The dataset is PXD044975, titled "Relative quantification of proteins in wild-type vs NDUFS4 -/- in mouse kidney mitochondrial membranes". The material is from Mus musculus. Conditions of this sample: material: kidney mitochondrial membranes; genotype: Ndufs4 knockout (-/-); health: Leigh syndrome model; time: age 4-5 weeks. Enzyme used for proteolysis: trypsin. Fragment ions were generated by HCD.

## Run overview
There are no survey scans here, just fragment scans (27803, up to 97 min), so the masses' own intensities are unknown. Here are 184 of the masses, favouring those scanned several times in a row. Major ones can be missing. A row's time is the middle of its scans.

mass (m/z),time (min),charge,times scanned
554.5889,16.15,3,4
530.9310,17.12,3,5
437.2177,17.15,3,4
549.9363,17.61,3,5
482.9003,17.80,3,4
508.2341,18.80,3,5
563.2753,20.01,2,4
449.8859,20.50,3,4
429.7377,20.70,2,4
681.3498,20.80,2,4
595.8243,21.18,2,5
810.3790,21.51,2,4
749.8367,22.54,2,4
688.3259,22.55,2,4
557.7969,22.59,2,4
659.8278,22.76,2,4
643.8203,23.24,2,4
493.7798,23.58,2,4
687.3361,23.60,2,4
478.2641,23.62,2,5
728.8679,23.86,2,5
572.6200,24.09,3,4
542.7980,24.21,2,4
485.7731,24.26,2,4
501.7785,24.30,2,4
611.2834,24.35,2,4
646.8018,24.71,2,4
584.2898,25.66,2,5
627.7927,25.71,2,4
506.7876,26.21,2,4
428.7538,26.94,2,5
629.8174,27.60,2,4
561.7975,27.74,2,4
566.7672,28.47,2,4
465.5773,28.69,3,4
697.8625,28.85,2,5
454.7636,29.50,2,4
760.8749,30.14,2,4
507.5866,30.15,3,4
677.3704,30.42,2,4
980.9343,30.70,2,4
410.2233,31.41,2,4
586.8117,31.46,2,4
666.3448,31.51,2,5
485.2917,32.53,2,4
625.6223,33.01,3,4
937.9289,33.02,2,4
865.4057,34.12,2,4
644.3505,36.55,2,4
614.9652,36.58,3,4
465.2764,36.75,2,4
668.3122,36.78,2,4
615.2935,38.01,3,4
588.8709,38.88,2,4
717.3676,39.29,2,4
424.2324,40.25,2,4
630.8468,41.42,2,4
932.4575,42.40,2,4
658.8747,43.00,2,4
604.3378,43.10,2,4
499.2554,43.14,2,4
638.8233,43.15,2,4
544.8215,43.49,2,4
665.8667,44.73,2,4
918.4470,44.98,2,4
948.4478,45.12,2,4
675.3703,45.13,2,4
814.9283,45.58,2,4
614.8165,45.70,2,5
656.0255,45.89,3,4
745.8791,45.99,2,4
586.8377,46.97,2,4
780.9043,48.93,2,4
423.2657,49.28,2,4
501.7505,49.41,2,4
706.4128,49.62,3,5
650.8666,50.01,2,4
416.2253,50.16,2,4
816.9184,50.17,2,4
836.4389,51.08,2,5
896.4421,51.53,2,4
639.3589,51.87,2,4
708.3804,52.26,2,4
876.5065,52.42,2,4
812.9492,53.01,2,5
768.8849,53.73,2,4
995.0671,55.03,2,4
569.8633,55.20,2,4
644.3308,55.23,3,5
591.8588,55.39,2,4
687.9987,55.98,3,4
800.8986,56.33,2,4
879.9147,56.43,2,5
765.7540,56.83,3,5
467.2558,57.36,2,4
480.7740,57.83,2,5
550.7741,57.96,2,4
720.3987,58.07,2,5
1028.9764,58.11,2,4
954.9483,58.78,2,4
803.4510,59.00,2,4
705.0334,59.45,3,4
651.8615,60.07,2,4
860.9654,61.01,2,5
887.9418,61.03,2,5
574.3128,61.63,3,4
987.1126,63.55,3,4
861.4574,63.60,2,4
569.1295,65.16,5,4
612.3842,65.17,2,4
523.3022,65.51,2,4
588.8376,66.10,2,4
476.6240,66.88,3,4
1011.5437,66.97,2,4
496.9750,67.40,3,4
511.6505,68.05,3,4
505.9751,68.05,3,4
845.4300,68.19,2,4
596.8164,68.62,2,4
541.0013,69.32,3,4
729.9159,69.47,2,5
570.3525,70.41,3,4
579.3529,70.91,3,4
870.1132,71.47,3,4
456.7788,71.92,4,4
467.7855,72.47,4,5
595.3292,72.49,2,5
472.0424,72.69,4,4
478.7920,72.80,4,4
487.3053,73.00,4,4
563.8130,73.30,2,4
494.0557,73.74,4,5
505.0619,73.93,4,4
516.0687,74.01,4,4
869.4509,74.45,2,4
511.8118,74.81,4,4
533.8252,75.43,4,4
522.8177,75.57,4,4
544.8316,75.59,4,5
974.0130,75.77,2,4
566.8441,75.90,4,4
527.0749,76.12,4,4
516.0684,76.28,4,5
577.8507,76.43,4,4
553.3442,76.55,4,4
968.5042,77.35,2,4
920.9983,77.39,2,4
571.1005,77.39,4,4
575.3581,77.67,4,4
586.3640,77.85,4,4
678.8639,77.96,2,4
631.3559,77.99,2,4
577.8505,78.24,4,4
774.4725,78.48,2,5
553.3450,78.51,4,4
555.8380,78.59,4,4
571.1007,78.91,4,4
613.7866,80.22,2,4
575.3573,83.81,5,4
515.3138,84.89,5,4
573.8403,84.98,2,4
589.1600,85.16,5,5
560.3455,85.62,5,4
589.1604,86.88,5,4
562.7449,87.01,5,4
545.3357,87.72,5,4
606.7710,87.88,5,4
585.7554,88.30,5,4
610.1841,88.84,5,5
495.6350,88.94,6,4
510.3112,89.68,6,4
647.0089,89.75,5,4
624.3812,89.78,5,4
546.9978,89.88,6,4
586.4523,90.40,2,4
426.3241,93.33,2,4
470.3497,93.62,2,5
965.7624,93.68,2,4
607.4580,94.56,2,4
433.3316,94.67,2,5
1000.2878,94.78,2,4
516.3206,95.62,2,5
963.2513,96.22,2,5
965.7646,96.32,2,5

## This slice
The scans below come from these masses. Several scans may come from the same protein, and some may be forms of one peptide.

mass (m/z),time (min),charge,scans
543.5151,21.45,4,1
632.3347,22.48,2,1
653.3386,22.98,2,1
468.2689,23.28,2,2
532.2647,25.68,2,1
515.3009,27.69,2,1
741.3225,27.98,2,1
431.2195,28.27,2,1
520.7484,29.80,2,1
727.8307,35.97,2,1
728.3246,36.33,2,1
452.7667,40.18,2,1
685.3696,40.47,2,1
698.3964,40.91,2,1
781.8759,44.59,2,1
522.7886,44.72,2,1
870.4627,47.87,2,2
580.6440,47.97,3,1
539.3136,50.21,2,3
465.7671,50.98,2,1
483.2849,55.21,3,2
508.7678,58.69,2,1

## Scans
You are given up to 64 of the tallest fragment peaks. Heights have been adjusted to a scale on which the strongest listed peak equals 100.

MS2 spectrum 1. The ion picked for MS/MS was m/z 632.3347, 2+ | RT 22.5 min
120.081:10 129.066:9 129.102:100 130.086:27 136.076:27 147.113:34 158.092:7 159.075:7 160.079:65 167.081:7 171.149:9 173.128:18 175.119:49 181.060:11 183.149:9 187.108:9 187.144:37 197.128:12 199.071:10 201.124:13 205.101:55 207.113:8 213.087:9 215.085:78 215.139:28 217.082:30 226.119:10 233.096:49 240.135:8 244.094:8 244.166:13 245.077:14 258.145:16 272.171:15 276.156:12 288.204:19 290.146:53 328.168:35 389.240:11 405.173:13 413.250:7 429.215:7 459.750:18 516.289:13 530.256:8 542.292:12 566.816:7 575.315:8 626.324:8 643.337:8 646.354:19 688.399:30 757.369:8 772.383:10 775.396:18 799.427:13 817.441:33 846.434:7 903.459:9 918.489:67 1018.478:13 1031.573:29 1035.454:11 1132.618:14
Proposed peptide: MTLTEGNKLEK
Match confidence: 99%
Alternative assignments: none
From: Enoyl-CoA hydratase, mitochondrial (Echs1, Q8BH95)
Peaks accounted for:
129.102	y1-H2O
130.086	y1-NH3
147.113	y1
187.144	internal TL-CO
197.128	internal TL-H2O
205.101	a2
215.085	b2-H2O
215.139	internal TL
233.096	b2
258.145	y2-H2O
276.156	y2
328.168	b3-H2O
389.240	y3
413.250	internal GNKL
429.215	b4-H2O
459.750	y8++
516.289	y9++
566.816	y10++
688.399	y6
799.427	y7-H2O
817.441	y7
918.489	y8
1031.573	y9
1132.618	y10

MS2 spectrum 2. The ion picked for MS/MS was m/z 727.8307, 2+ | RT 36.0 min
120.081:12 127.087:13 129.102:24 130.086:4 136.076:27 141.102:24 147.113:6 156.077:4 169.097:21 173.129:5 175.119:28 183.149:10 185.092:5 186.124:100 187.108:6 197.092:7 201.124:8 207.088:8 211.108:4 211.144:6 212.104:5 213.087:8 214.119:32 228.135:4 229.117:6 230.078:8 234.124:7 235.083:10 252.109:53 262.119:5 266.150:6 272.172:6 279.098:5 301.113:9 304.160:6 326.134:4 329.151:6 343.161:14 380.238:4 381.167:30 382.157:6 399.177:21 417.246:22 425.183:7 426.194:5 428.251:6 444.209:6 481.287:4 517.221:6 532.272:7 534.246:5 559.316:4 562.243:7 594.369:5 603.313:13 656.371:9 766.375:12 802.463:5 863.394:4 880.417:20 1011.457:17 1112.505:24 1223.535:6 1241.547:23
Proposed peptide: NVETMNYADIER
Match confidence: 99%
Alternative assignments: none
From: Dihydrolipoyllysine-residue succinyltransferase component of 2-oxoglutarate dehydrogenase complex, mitochondrial (Dlst, Q9D2G2)
Peaks accounted for:
136.076	immonium Y
175.119	y1
186.124	a2
197.092	b2-NH3
201.124	internal VE-CO
211.108	internal VE-H2O
214.119	b2
229.117	internal VE
304.160	y2
326.134	b3-NH3
343.161	b3
417.246	y3
426.194	b4-H2O
444.209	b4
532.272	y4
603.313	y5
766.375	y6
863.394	y7-NH3
880.417	y7
1011.457	y8
1112.505	y9
1223.535	y10-H2O
1241.547	y10

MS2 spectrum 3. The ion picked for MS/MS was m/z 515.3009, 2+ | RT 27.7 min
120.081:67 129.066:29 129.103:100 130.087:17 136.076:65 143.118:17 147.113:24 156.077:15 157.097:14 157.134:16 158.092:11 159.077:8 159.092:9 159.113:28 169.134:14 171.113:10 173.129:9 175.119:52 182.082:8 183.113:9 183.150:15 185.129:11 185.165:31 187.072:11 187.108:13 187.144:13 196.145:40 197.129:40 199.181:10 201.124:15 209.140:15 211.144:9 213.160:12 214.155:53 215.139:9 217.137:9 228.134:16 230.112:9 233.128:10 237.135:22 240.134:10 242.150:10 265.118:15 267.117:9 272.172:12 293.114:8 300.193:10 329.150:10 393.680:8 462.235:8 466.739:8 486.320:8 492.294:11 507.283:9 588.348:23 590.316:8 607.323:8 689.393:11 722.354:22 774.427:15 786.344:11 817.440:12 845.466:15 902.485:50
Proposed peptide: VGAIVLTGGDK
Match confidence: 75%
Alternative assignments: something else (25%)
From: Enoyl-CoA hydratase, mitochondrial (Echs1, Q8BH95), if the peptide is right
Peaks accounted for:
129.103	a2
130.087	y1-NH3
147.113	y1
157.097	b2
228.134	b3
230.112	y5-H2O++
590.316	y6

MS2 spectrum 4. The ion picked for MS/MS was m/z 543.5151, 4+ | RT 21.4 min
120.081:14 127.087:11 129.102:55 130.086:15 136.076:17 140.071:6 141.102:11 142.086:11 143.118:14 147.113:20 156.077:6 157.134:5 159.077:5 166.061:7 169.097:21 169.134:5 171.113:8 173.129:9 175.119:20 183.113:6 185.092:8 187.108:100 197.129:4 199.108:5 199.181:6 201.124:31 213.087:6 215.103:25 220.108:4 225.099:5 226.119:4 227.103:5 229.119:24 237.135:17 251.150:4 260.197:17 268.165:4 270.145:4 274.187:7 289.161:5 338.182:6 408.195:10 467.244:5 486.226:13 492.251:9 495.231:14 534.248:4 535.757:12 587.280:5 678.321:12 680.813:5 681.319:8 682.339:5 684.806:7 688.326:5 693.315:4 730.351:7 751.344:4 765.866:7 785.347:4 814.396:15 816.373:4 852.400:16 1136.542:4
Proposed peptide: DVVETPAVSHDEHTHQEIK
Match confidence: 90%
Alternative assignments: none
From: Lipoamide acyltransferase component of branched-chain alpha-keto acid dehydrogenase complex, mitochondrial (Dbt, P53395)
Peaks accounted for:
129.102	y1-H2O
130.086	y1-NH3
147.113	y1
187.108	a2
215.103	b2
260.197	y2
268.165	internal PAV
270.145	internal TPA
680.813	y11++
681.319	y11++ iso1
730.351	y12++
765.866	y13++
814.396	y14++
1136.542	y9

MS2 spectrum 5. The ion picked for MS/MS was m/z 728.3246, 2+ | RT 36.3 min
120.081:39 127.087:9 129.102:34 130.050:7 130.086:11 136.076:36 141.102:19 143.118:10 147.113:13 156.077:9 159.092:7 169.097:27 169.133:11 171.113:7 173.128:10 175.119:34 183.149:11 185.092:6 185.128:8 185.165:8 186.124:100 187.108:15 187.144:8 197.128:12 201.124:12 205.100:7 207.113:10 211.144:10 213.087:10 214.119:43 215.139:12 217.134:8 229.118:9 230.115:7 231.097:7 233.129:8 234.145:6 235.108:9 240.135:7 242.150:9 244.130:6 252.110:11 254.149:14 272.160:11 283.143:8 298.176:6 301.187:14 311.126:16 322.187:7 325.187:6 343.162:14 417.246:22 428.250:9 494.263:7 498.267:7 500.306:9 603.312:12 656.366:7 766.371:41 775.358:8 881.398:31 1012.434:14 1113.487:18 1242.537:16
Against scan 2, this peptide measures about 0.99 Da heavier. The peaks in common include that scan's b2, b3, y1, y3, y5 and y6. Shifted by that mass: that scan's y7 to 881.398, y8 to 1012.434, y9 to 1113.487, y10 to 1242.537.
Proposed peptide: NVETMN(+0.98)YADIER
Match confidence: 99%
Alternative assignments: none
From: Dihydrolipoyllysine-residue succinyltransferase component of 2-oxoglutarate dehydrogenase complex, mitochondrial (Dlst, Q9D2G2)
Peaks accounted for:
136.076	immonium Y
175.119	y1
186.124	a2
201.124	internal VE-CO
207.113	internal YA-CO
213.087	internal ET-H2O
214.119	b2
229.118	internal VE
231.097	internal ET
235.108	internal YA
343.162	b3
417.246	y3
603.312	y5
766.371	y6
881.398	y7
1012.434	y8
1113.487	y9
1242.537	y10

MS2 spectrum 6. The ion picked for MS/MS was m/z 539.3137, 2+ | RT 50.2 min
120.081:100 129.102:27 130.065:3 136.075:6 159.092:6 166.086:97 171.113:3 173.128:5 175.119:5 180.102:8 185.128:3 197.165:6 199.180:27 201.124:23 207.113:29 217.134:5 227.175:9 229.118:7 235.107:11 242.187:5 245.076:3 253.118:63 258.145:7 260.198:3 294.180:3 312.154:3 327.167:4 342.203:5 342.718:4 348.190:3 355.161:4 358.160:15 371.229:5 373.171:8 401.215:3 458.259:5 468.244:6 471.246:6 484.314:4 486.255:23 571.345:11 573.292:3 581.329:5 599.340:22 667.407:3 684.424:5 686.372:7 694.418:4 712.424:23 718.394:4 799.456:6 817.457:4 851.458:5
Proposed peptide: ILKEDILSF
Match confidence: 99%
Alternative assignments: none
From: Lipoamide acyltransferase component of branched-chain alpha-keto acid dehydrogenase complex, mitochondrial (Dbt, P53395)
Peaks accounted for:
120.081	immonium F
166.086	y1
173.128	internal LS-CO
199.180	a2
201.124	internal LS
227.175	b2
229.118	internal DI
235.107	y2-H2O
242.187	internal LK
245.076	internal ED
253.118	y2
258.145	internal KE
342.203	internal DIL
348.190	y3-H2O
355.161	internal KED-H2O
358.160	internal EDI
371.229	internal LKE
373.171	internal KED
471.246	internal EDIL
484.314	b4
486.255	internal LKED
571.345	a5
581.329	b5-H2O
599.340	b5
684.424	a6
694.418	b6-H2O
712.424	b6
851.458	y7

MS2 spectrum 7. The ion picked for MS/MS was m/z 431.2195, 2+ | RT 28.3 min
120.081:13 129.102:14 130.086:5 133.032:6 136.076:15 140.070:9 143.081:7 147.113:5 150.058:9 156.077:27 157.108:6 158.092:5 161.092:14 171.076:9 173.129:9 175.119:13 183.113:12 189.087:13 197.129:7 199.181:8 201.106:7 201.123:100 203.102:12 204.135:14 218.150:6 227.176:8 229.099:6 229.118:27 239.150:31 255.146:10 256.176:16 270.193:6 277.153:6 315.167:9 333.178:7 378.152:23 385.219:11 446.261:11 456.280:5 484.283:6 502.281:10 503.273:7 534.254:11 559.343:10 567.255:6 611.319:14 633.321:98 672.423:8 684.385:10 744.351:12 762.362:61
Proposed peptide: VEVRPMM
Match confidence: 98%
Alternative assignments: none
From: Dihydrolipoyllysine-residue succinyltransferase component of 2-oxoglutarate dehydrogenase complex, mitochondrial (Dlst, Q9D2G2)
Peaks accounted for:
150.058	y1
201.106	internal PM-CO
201.123	a2
229.099	internal PM
229.118	b2
256.176	internal VR
378.152	y3
385.219	internal EVR
484.283	b4
534.254	y4
633.321	y5
744.351	y6-H2O
762.362	y6

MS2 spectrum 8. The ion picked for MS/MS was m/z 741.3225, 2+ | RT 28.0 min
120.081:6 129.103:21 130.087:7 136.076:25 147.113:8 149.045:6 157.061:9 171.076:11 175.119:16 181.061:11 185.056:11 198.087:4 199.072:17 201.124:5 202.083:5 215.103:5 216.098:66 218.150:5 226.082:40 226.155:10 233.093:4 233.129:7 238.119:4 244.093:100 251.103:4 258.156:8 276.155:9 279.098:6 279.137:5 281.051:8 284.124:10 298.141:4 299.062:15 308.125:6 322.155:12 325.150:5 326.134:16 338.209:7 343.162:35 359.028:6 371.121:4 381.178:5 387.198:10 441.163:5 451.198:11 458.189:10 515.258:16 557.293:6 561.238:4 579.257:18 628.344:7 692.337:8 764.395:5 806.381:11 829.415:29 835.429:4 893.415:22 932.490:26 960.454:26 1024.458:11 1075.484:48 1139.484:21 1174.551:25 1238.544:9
Proposed peptide: NEVDMSNIQEM(+15.99)R
Match confidence: 99%
Alternative assignments: none
From: Dihydrolipoyllysine-residue succinyltransferase component of 2-oxoglutarate dehydrogenase complex, mitochondrial (Dlst, Q9D2G2)
Peaks accounted for:
175.119	y1
202.083	internal SN
215.103	internal VD
216.098	a2
226.082	b2-H2O
244.093	b2
258.156	y2-CH4SO
322.155	y2
325.150	b3-H2O
326.134	b3-NH3
343.162	b3
387.198	y3-CH4SO
441.163	b4-NH3
451.198	y3
458.189	b4
515.258	y4-CH4SO
579.257	y4
628.344	y5-CH4SO
692.337	y5
806.381	y6
829.415	y7-CH4SO
893.415	y7
960.454	y8-CH4SO
1024.458	y8
1075.484	y9-CH4SO
1139.484	y9
1174.551	y10-CH4SO
1238.544	y10

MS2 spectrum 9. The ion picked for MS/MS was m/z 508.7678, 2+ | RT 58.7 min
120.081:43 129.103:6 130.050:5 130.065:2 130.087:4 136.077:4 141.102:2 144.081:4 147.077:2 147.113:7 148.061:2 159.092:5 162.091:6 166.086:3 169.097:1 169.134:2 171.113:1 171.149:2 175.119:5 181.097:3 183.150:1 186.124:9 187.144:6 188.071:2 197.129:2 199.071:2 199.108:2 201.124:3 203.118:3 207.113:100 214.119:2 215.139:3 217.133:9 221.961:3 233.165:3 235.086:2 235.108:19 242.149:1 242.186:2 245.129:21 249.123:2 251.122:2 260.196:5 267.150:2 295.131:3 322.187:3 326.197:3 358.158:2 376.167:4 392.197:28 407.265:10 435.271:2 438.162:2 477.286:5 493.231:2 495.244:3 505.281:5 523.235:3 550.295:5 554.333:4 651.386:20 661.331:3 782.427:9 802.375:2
Proposed peptide: SFMPFFLK
Match confidence: 99%
Alternative assignments: none
From: Lipoamide acyltransferase component of branched-chain alpha-keto acid dehydrogenase complex, mitochondrial (Dbt, P53395)
Peaks accounted for:
120.081	immonium F
129.103	y1-H2O
130.087	y1-NH3
147.113	y1
207.113	a2
217.133	internal PF-CO
235.108	b2
242.186	y2-H2O
245.129	internal PF
260.196	y2
326.197	y5++
376.167	internal FMP
392.197	internal PFF
407.265	y3
505.281	internal PFFL
523.235	internal FMPF
554.333	y4
651.386	y5
782.427	y6

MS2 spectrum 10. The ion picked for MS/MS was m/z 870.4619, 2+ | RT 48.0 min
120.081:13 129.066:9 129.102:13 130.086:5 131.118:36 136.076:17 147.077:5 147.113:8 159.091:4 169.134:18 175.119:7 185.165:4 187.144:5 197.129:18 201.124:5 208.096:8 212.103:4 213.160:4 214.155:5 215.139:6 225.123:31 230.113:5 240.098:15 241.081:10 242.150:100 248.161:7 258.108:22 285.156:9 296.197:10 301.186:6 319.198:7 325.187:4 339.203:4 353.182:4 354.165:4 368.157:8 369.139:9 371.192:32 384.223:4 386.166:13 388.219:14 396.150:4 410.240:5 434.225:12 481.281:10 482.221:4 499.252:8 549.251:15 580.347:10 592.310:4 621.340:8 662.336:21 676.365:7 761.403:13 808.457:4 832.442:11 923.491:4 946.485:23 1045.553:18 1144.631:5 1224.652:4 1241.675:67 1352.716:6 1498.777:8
Proposed peptide: LQEQPVVNAVIDDATK
Match confidence: 99%
Alternative assignments: none
From: Dihydrolipoyllysine-residue succinyltransferase component of 2-oxoglutarate dehydrogenase complex, mitochondrial (Dlst, Q9D2G2)
Peaks accounted for:
129.102	y1-H2O
130.086	y1-NH3
147.113	y1
169.134	internal PV-CO
185.165	internal VI-CO
197.129	internal PV
213.160	internal VI
214.155	a2
225.123	b2-NH3
230.113	internal QE-CO
240.098	internal QE-H2O
242.150	b2
248.161	y2
258.108	internal QE
285.156	internal VNA
296.197	internal PVV
301.186	y3-H2O
319.198	y3
325.187	internal QPV
353.182	b3-H2O
354.165	b3-NH3
368.157	internal QEQ-H2O
371.192	b3
384.223	internal VVNA
386.166	internal QEQ
410.240	internal PVVN
434.225	y4
481.281	internal PVVNA
482.221	b4-NH3
499.252	b4
549.251	y5
580.347	internal PVVNAV
621.340	y12++
662.336	y6
676.365	y13-H2O++
761.403	y7
832.442	y8
946.485	y9
1045.553	y10
1144.631	y11
1224.652	y12-NH3
1241.675	y12
1352.716	y13-NH3
1498.777	y14

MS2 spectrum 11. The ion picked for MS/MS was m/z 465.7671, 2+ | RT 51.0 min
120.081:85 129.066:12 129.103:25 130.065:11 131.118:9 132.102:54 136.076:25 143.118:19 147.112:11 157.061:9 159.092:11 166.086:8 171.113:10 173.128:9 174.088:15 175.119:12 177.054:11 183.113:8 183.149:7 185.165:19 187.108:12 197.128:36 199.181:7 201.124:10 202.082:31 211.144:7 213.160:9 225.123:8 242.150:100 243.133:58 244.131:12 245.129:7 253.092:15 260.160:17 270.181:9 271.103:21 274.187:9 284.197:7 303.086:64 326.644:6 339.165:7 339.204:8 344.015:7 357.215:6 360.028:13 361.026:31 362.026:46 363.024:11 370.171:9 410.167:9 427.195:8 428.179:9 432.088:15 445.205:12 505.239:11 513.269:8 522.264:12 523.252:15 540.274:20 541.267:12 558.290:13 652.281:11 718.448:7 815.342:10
Proposed peptide: NSSVGLIQL
Match confidence: 99%
Alternative assignments: none
From: Enoyl-CoA hydratase, mitochondrial (Echs1, Q8BH95)
Peaks accounted for:
132.102	y1
174.088	a2
202.082	b2
242.150	y2-H2O
243.133	y2-NH3
244.131	internal SVG
260.160	y2
270.181	internal VGL
271.103	b3-H2O
284.197	internal GLI
357.215	internal SVGL
370.171	b4-H2O
427.195	b5-H2O
428.179	b5-NH3
445.205	b5
540.274	b6-H2O
541.267	b6-NH3
558.290	b6

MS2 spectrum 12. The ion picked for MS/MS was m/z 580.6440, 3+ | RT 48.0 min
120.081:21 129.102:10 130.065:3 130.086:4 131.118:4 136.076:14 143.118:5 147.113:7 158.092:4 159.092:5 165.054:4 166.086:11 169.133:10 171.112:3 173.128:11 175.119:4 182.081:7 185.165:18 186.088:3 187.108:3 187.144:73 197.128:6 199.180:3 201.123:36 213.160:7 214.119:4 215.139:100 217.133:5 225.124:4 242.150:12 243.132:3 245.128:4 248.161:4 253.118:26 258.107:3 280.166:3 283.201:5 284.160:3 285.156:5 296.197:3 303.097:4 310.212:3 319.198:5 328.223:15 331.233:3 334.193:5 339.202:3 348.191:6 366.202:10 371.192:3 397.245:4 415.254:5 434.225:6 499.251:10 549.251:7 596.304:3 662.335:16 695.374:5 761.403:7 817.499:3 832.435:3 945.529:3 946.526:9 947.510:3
Same neutral mass as scan 10, in a different charge state and at about the same time. Shared peaks include scan 10's y1, y2, y3, y4, y5, y6, y7 and y8.
Proposed peptide: LQEQPVVNAVIDDATK
Match confidence: 99%
Alternative assignments: none
From: Dihydrolipoyllysine-residue succinyltransferase component of 2-oxoglutarate dehydrogenase complex, mitochondrial (Dlst, Q9D2G2)
Peaks accounted for:
129.102	y1-H2O
130.086	y1-NH3
147.113	y1
225.124	b2-NH3
242.150	b2
248.161	y2
319.198	y3
371.192	b3
434.225	y4
499.251	b4
549.251	y5
596.304	b5
662.335	y6
695.374	b6
761.403	y7
832.435	y8

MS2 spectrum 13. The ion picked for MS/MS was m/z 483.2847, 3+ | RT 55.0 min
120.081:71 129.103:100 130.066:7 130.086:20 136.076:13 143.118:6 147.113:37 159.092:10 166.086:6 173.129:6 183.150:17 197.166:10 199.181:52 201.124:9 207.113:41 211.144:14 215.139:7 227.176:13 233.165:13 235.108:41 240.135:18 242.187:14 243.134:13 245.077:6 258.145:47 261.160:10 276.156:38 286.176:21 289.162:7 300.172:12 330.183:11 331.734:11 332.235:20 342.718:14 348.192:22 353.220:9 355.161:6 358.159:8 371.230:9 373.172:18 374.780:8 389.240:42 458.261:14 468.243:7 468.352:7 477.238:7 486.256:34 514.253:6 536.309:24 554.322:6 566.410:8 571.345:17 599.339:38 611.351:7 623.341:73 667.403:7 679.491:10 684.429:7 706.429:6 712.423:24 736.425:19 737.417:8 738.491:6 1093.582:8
Relative to scan 6, the neutral mass is about 370.22 Da heavier. Recurring here: that scan's b2, b5 and b6. Moved by the same mass: that scan's y1 to 536.309 (y4 here), y2 to 623.341 (y5 here).
Proposed peptide: ILKEDILSFLEK
Match confidence: 99%
Alternative assignments: none
From: Lipoamide acyltransferase component of branched-chain alpha-keto acid dehydrogenase complex, mitochondrial (Dbt, P53395)
Peaks accounted for:
120.081	immonium F
129.103	y1-H2O
130.086	y1-NH3
147.113	y1
173.129	internal LS-CO
199.181	a2
201.124	internal LS
207.113	internal SF-CO
215.139	internal LE-CO
227.176	b2
233.165	internal FL-CO
235.108	internal SF
242.187	internal LK
243.134	internal LE
245.077	internal ED
258.145	y2-H2O
261.160	internal FL
276.156	y2
300.172	b5++
330.183	internal LSF-H2O
348.192	internal LSF
355.161	internal KED-H2O
358.159	internal EDI
371.230	y3-H2O
373.172	internal KED
389.240	y3
477.238	internal SFLE
486.256	internal LKED
536.309	y4
571.345	a5
599.339	b5
623.341	y5
684.429	a6
712.423	b6
736.425	y6
1093.582	y9

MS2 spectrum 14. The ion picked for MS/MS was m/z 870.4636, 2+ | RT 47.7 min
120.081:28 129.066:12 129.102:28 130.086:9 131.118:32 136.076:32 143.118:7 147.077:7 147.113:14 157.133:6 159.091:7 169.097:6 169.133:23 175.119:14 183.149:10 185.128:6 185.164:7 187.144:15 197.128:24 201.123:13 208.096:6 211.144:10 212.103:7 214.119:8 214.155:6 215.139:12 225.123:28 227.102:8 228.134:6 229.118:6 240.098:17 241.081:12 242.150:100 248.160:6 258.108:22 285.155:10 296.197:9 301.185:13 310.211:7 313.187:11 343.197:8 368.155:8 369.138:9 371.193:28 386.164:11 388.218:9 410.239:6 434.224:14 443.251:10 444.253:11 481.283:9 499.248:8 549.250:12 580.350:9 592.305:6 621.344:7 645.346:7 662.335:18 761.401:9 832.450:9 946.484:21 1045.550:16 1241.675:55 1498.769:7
Same neutral mass as scan 12, at another charge and at about the same time. Shared peaks include that scan's b3, b4, y1, y2, y4, y5, y6 and y7.
Proposed peptide: LQEQPVVNAVIDDATK
Match confidence: 99%
Alternative assignments: none
From: Dihydrolipoyllysine-residue succinyltransferase component of 2-oxoglutarate dehydrogenase complex, mitochondrial (Dlst, Q9D2G2)
Peaks accounted for:
129.102	y1-H2O
130.086	y1-NH3
147.113	y1
169.133	internal PV-CO
197.128	internal PV
201.123	internal ID-CO
214.119	internal VN
214.155	a2
225.123	b2-NH3
229.118	internal ID
240.098	internal QE-H2O
242.150	b2
248.160	y2
258.108	internal QE
285.155	internal VNA
296.197	internal PVV
301.185	y3-H2O
313.187	internal VVN
343.197	a3
368.155	internal QEQ-H2O
371.193	b3
386.164	internal QEQ
410.239	internal PVVN
434.224	y4
499.248	b4
549.250	y5
621.344	y12++
662.335	y6
761.401	y7
946.484	y9
1045.550	y10
1241.675	y12
1498.769	y14

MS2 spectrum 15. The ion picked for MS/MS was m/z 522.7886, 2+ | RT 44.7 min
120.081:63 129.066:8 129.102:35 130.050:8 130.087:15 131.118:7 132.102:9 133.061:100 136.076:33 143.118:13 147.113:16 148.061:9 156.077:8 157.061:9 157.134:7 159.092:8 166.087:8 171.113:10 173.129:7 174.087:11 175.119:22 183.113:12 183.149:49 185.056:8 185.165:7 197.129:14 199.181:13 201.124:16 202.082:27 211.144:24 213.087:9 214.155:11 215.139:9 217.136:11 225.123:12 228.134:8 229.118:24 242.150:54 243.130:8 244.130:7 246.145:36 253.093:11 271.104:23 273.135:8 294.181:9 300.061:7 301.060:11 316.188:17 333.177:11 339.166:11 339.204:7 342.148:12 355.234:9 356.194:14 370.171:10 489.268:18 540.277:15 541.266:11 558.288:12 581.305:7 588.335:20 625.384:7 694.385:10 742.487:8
Against scan 11, this peptide measures about 114.04 Da heavier. Recurring here: that scan's b2 and b6. Moved by the same mass: scan 11's y1 to 246.145 (y2 here).
Proposed peptide: NSSVGLIQLN
Match confidence: 85%
Alternative assignments: something else (15%)
From: Enoyl-CoA hydratase, mitochondrial (Echs1, Q8BH95)
Peaks accounted for:
133.061	y1
174.087	a2
185.056	b2-NH3
202.082	b2
228.134	y2-H2O
229.118	y2-NH3
244.130	internal SVG
246.145	y2
271.104	b3-H2O
355.234	internal LIQ
356.194	y3-H2O
370.171	b4-H2O
540.277	b6-H2O
541.266	b6-NH3
558.288	b6

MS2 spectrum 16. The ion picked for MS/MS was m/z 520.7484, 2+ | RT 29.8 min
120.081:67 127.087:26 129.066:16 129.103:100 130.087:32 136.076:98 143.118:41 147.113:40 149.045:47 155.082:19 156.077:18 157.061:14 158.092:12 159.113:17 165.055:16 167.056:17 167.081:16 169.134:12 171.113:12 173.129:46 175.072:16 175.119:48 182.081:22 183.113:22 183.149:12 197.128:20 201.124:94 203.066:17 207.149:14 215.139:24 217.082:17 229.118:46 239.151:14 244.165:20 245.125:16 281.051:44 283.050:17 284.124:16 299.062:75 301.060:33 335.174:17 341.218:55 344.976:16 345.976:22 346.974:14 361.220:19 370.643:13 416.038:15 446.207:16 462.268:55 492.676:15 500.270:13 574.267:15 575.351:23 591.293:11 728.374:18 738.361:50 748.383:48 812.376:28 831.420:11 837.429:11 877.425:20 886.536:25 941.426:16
Relative to scan 7, the neutral mass is about 179.06 Da heavier. Recurring here: scan 7's b2. Moved by the same mass: that scan's y5 to 812.376 (y6 here), y6 to 941.426 (y7 here).
Proposed peptide: VEVRPM(+15.99)MY
Match confidence: 60%
Alternative assignments: something else (40%)
From: Dihydrolipoyllysine-residue succinyltransferase component of 2-oxoglutarate dehydrogenase complex, mitochondrial (Dlst, Q9D2G2), if the peptide is right
Peaks accounted for:
136.076	immonium Y
182.081	y1
201.124	a2
229.118	b2
728.374	b6
748.383	y6-CH4SO
812.376	y6
877.425	y7-CH4SO
941.426	y7

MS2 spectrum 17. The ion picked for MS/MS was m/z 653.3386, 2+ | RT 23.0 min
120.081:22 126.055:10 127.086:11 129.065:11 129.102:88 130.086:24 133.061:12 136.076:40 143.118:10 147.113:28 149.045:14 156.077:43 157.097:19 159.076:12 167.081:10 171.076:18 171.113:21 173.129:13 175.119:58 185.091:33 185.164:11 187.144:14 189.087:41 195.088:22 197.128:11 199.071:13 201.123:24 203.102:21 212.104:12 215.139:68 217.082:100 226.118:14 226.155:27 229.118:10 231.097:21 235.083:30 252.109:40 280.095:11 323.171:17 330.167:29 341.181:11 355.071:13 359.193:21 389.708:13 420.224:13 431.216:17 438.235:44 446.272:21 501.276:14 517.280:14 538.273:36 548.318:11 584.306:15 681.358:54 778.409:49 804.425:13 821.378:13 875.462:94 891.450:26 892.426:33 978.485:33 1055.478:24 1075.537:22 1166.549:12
Proposed peptide: SEITPPPPQPKD
Match confidence: 99%
Alternative assignments: none
From: Lipoamide acyltransferase component of branched-chain alpha-keto acid dehydrogenase complex, mitochondrial (Dbt, P53395)
Peaks accounted for:
189.087	a2
199.071	b2-H2O
217.082	b2
323.171	internal PPQ
330.167	b3
341.181	y6++
359.193	y3
389.708	y7++
420.224	internal PPPQ
431.216	b4
438.235	y8++
517.280	internal PPPPQ
548.318	internal PPQPK
584.306	y5
681.358	y6
778.409	y7
875.462	y8

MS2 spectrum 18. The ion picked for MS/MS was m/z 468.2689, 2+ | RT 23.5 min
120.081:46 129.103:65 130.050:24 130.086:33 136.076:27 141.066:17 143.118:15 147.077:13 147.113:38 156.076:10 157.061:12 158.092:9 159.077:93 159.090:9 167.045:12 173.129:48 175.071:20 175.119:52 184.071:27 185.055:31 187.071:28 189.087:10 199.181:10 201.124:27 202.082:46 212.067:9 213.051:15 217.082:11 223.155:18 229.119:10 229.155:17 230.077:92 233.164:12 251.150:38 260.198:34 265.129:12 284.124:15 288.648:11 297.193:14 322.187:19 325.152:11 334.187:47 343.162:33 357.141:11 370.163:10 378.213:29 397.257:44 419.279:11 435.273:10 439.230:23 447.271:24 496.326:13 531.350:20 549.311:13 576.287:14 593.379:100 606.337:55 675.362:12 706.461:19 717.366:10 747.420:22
Proposed peptide: NDLPVHLK
Match confidence: 99%
Alternative assignments: none
From: Cytochrome c oxidase subunit 7A1, mitochondrial (Cox7a1, P56392)
Peaks accounted for:
129.103	y1-H2O
130.086	y1-NH3
147.113	y1
202.082	a2
212.067	b2-H2O
213.051	b2-NH3
230.077	b2
260.198	y2
297.193	y5++
325.152	b3-H2O
334.187	internal PVH
343.162	b3
397.257	y3
447.271	internal LPVH
496.326	y4
593.379	y5
706.461	y6

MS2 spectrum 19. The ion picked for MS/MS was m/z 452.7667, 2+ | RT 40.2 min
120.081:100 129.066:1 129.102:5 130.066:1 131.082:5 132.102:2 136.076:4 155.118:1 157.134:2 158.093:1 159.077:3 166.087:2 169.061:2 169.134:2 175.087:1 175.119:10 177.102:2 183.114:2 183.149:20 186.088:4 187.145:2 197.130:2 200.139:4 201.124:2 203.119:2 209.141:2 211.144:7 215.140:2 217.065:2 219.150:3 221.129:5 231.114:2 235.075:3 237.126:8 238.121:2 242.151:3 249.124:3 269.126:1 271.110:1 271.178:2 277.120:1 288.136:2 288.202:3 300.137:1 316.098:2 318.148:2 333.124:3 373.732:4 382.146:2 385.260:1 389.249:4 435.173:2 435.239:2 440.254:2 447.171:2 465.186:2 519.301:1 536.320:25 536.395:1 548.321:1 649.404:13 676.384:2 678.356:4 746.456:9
Proposed peptide: GTPLFTLR
Match confidence: 99%
Alternative assignments: none
From: Dihydrolipoyllysine-residue succinyltransferase component of 2-oxoglutarate dehydrogenase complex, mitochondrial (Dlst, Q9D2G2)
Peaks accounted for:
120.081	immonium F
131.082	a2
158.093	y1-NH3
159.077	b2
175.119	y1
183.149	internal PL-CO
187.145	internal TL-CO
197.130	internal TL-H2O
211.144	internal PL
215.140	internal TL
221.129	internal FT-CO
231.114	internal FT-H2O
238.121	b3-H2O
249.124	internal FT
271.178	y2-NH3
288.202	y2
373.732	y6++
389.249	y3
536.320	y4
649.404	y5
746.456	y6

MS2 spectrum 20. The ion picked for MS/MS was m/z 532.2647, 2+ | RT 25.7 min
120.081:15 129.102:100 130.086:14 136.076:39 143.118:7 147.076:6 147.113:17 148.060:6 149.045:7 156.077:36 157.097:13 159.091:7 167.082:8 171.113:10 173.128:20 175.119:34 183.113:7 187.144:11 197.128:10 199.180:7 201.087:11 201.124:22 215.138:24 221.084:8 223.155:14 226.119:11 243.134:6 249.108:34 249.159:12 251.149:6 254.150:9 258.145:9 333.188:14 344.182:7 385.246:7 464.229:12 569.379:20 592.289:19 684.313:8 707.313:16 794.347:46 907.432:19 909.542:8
Proposed peptide: GVLSDQMSAR
Match confidence: 99%
Alternative assignments: none
From: Solute carrier family 37 (glucose-6-phosphate transporter), member 4 (Slc37a4, A0A1L1SUI3)
Peaks accounted for:
129.102	a2
157.097	b2
175.119	y1
333.188	y3
464.229	y4
592.289	y5
707.313	y6
794.347	y7
907.432	y8

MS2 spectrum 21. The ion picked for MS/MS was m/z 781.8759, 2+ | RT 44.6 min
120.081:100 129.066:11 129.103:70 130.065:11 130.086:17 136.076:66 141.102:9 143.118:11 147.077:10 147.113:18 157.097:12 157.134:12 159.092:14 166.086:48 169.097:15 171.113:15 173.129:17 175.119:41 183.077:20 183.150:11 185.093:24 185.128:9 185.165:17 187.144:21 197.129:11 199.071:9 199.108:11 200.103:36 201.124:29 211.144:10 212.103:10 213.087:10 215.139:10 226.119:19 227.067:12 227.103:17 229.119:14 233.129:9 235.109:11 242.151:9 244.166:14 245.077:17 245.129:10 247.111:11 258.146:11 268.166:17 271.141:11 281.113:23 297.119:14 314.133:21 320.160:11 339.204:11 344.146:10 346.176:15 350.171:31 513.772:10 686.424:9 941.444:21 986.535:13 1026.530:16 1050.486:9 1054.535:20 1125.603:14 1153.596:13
Proposed peptide: AQALDRDGNLVEDF
Match confidence: 99%
Alternative assignments: none
From: L-2-hydroxyglutarate dehydrogenase, mitochondrial (L2hgdh, Q91YP0)
Peaks accounted for:
120.081	immonium F
166.086	y1
183.077	b2-NH3
200.103	b2
271.141	b3
281.113	y2
344.146	internal VED
941.444	b9
1026.530	a10
1054.535	b10
1125.603	a11
1153.596	b11

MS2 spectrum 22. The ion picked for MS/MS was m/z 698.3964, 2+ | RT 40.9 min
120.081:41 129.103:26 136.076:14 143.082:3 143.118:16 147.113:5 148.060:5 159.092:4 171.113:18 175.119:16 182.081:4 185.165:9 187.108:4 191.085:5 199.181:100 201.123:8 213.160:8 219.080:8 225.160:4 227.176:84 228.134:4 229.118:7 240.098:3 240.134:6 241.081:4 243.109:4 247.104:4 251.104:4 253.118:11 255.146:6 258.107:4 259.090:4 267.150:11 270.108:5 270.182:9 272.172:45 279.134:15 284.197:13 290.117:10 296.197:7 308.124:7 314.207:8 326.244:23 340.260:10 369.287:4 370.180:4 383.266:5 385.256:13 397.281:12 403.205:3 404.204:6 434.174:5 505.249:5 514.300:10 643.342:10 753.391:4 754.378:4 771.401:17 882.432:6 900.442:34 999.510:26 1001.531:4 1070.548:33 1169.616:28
Proposed peptide: LIVAVEQEEIPR
Match confidence: 99%
Alternative assignments: none
From: L-2-hydroxyglutarate dehydrogenase, mitochondrial (L2hgdh, Q91YP0)
Peaks accounted for:
143.118	internal VA-CO
171.113	internal VA
175.119	y1
185.165	internal IV-CO
199.181	a2
201.123	internal VE-CO
213.160	internal IV
227.176	b2
229.118	internal VE
240.098	internal EQ-H2O
241.081	internal EE-H2O
255.146	y2-NH3
258.107	internal EQ
259.090	internal EE
270.182	internal VAV
272.172	y2
284.197	internal IVA
326.244	b3
369.287	a4
383.266	internal IVAV
385.256	y3
397.281	b4
514.300	y4
643.342	y5
753.391	y6-H2O
754.378	y6-NH3
771.401	y6
882.432	y7-H2O
900.442	y7
999.510	y8
1070.548	y9
1169.616	y10

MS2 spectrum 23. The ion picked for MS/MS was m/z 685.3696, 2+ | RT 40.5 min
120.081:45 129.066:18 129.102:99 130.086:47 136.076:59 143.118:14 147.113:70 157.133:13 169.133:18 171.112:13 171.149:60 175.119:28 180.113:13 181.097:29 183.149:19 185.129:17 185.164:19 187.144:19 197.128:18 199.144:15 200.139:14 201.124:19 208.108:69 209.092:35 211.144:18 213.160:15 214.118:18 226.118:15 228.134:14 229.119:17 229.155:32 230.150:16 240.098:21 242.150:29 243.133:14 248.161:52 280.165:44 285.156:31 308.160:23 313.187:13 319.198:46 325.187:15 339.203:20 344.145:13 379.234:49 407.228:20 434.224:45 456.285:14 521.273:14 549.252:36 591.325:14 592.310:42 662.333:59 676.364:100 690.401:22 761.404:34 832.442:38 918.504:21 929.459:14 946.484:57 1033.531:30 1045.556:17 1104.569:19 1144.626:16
Relative to scan 10, the neutral mass is about 370.18 Da lighter. Recurring here: that scan's y4, y5, y6, y7, y8, y9, y10 and y11.
Proposed peptide: QPVVNAVIDDATK
Match confidence: 99%
Alternative assignments: none
From: Dihydrolipoyllysine-residue succinyltransferase component of 2-oxoglutarate dehydrogenase complex, mitochondrial (Dlst, Q9D2G2)
Peaks accounted for:
129.102	y1-H2O
130.086	y1-NH3
143.118	internal AV-CO
147.113	y1
169.133	internal PV-CO
171.112	internal AV
171.149	internal VV-CO
185.164	internal VI-CO
197.128	internal PV
199.144	internal VV
201.124	internal ID-CO
208.108	b2-H2O
209.092	b2-NH3
213.160	internal VI
214.118	internal VN
226.118	b2
229.119	internal ID
230.150	y2-H2O
248.161	y2
285.156	internal VNA
308.160	b3-NH3
313.187	internal VVN
319.198	y3
325.187	b3
344.145	internal IDD
407.228	b4-NH3
434.224	y4
521.273	b5-NH3
549.252	y5
591.325	b6-H2O
592.310	b6-NH3
662.333	y6
676.364	parent-H2O++
761.404	y7
832.442	y8
918.504	b9-H2O
929.459	y9-NH3
946.484	y9
1033.531	b10-H2O
1045.556	y10
1104.569	b11-H2O
1144.626	y11

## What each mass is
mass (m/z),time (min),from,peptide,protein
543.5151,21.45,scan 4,DVVETPAVSHDEHTHQEIK,Dbt
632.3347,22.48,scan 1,MTLTEGNKLEK,Echs1
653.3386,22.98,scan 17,SEITPPPPQPKD,Dbt
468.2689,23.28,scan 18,NDLPVHLK,Cox7a1
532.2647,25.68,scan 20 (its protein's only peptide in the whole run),GVLSDQMSAR,Slc37a4 (rests on one peptide)
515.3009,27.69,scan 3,VGAIVLTGGDK (uncertain),"Echs1, if the peptide is right"
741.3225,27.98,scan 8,NEVDMSNIQEM(+15.99)R,Dlst
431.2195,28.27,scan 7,VEVRPMM,Dlst
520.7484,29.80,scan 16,VEVRPM(+15.99)MY (uncertain),"Dlst, if the peptide is right"
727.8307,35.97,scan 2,NVETMNYADIER,Dlst
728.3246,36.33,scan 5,NVETMN(+0.98)YADIER,Dlst
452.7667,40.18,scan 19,GTPLFTLR,Dlst
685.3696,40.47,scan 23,QPVVNAVIDDATK,Dlst
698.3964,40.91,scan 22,LIVAVEQEEIPR,L2hgdh
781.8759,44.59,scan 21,AQALDRDGNLVEDF,L2hgdh
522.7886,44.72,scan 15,NSSVGLIQLN,Echs1
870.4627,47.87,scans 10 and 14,LQEQPVVNAVIDDATK,Dlst
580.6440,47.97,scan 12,LQEQPVVNAVIDDATK,Dlst
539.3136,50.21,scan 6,ILKEDILSF,Dbt
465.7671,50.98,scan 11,NSSVGLIQL,Echs1
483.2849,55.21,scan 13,ILKEDILSFLEK,Dbt
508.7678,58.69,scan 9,SFMPFFLK,Dbt

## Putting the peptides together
- Scans 1, 11 and 15: 3 peptides of Enoyl-CoA hydratase, mitochondrial (Echs1, Q8BH95). These scans cover residues 44-53 and 250-260 of its 290 residues. Scan 3 may belong here too.
- Scans 2, 5, 7, 8, 10, 12, 14, 19 and 23: 6 peptides of Dihydrolipoyllysine-residue succinyltransferase component of 2-oxoglutarate dehydrogenase complex, mitochondrial (Dlst, Q9D2G2). These scans cover residues 138-145, 253-264, 293-308, 335-346 and 411-417 of its 454 residues. Scan 16 may belong here too.
- Scans 4, 6, 9, 13 and 17: 5 peptides of Lipoamide acyltransferase component of branched-chain alpha-keto acid dehydrogenase complex, mitochondrial (Dbt, P53395). These scans cover residues 149-167, 200-211, 223-234 and 306-313 of its 482 residues.
- Scans 21 and 22: 2 peptides of L-2-hydroxyglutarate dehydrogenase, mitochondrial (L2hgdh, Q91YP0). These scans cover residues 138-149 and 407-420 of its 464 residues.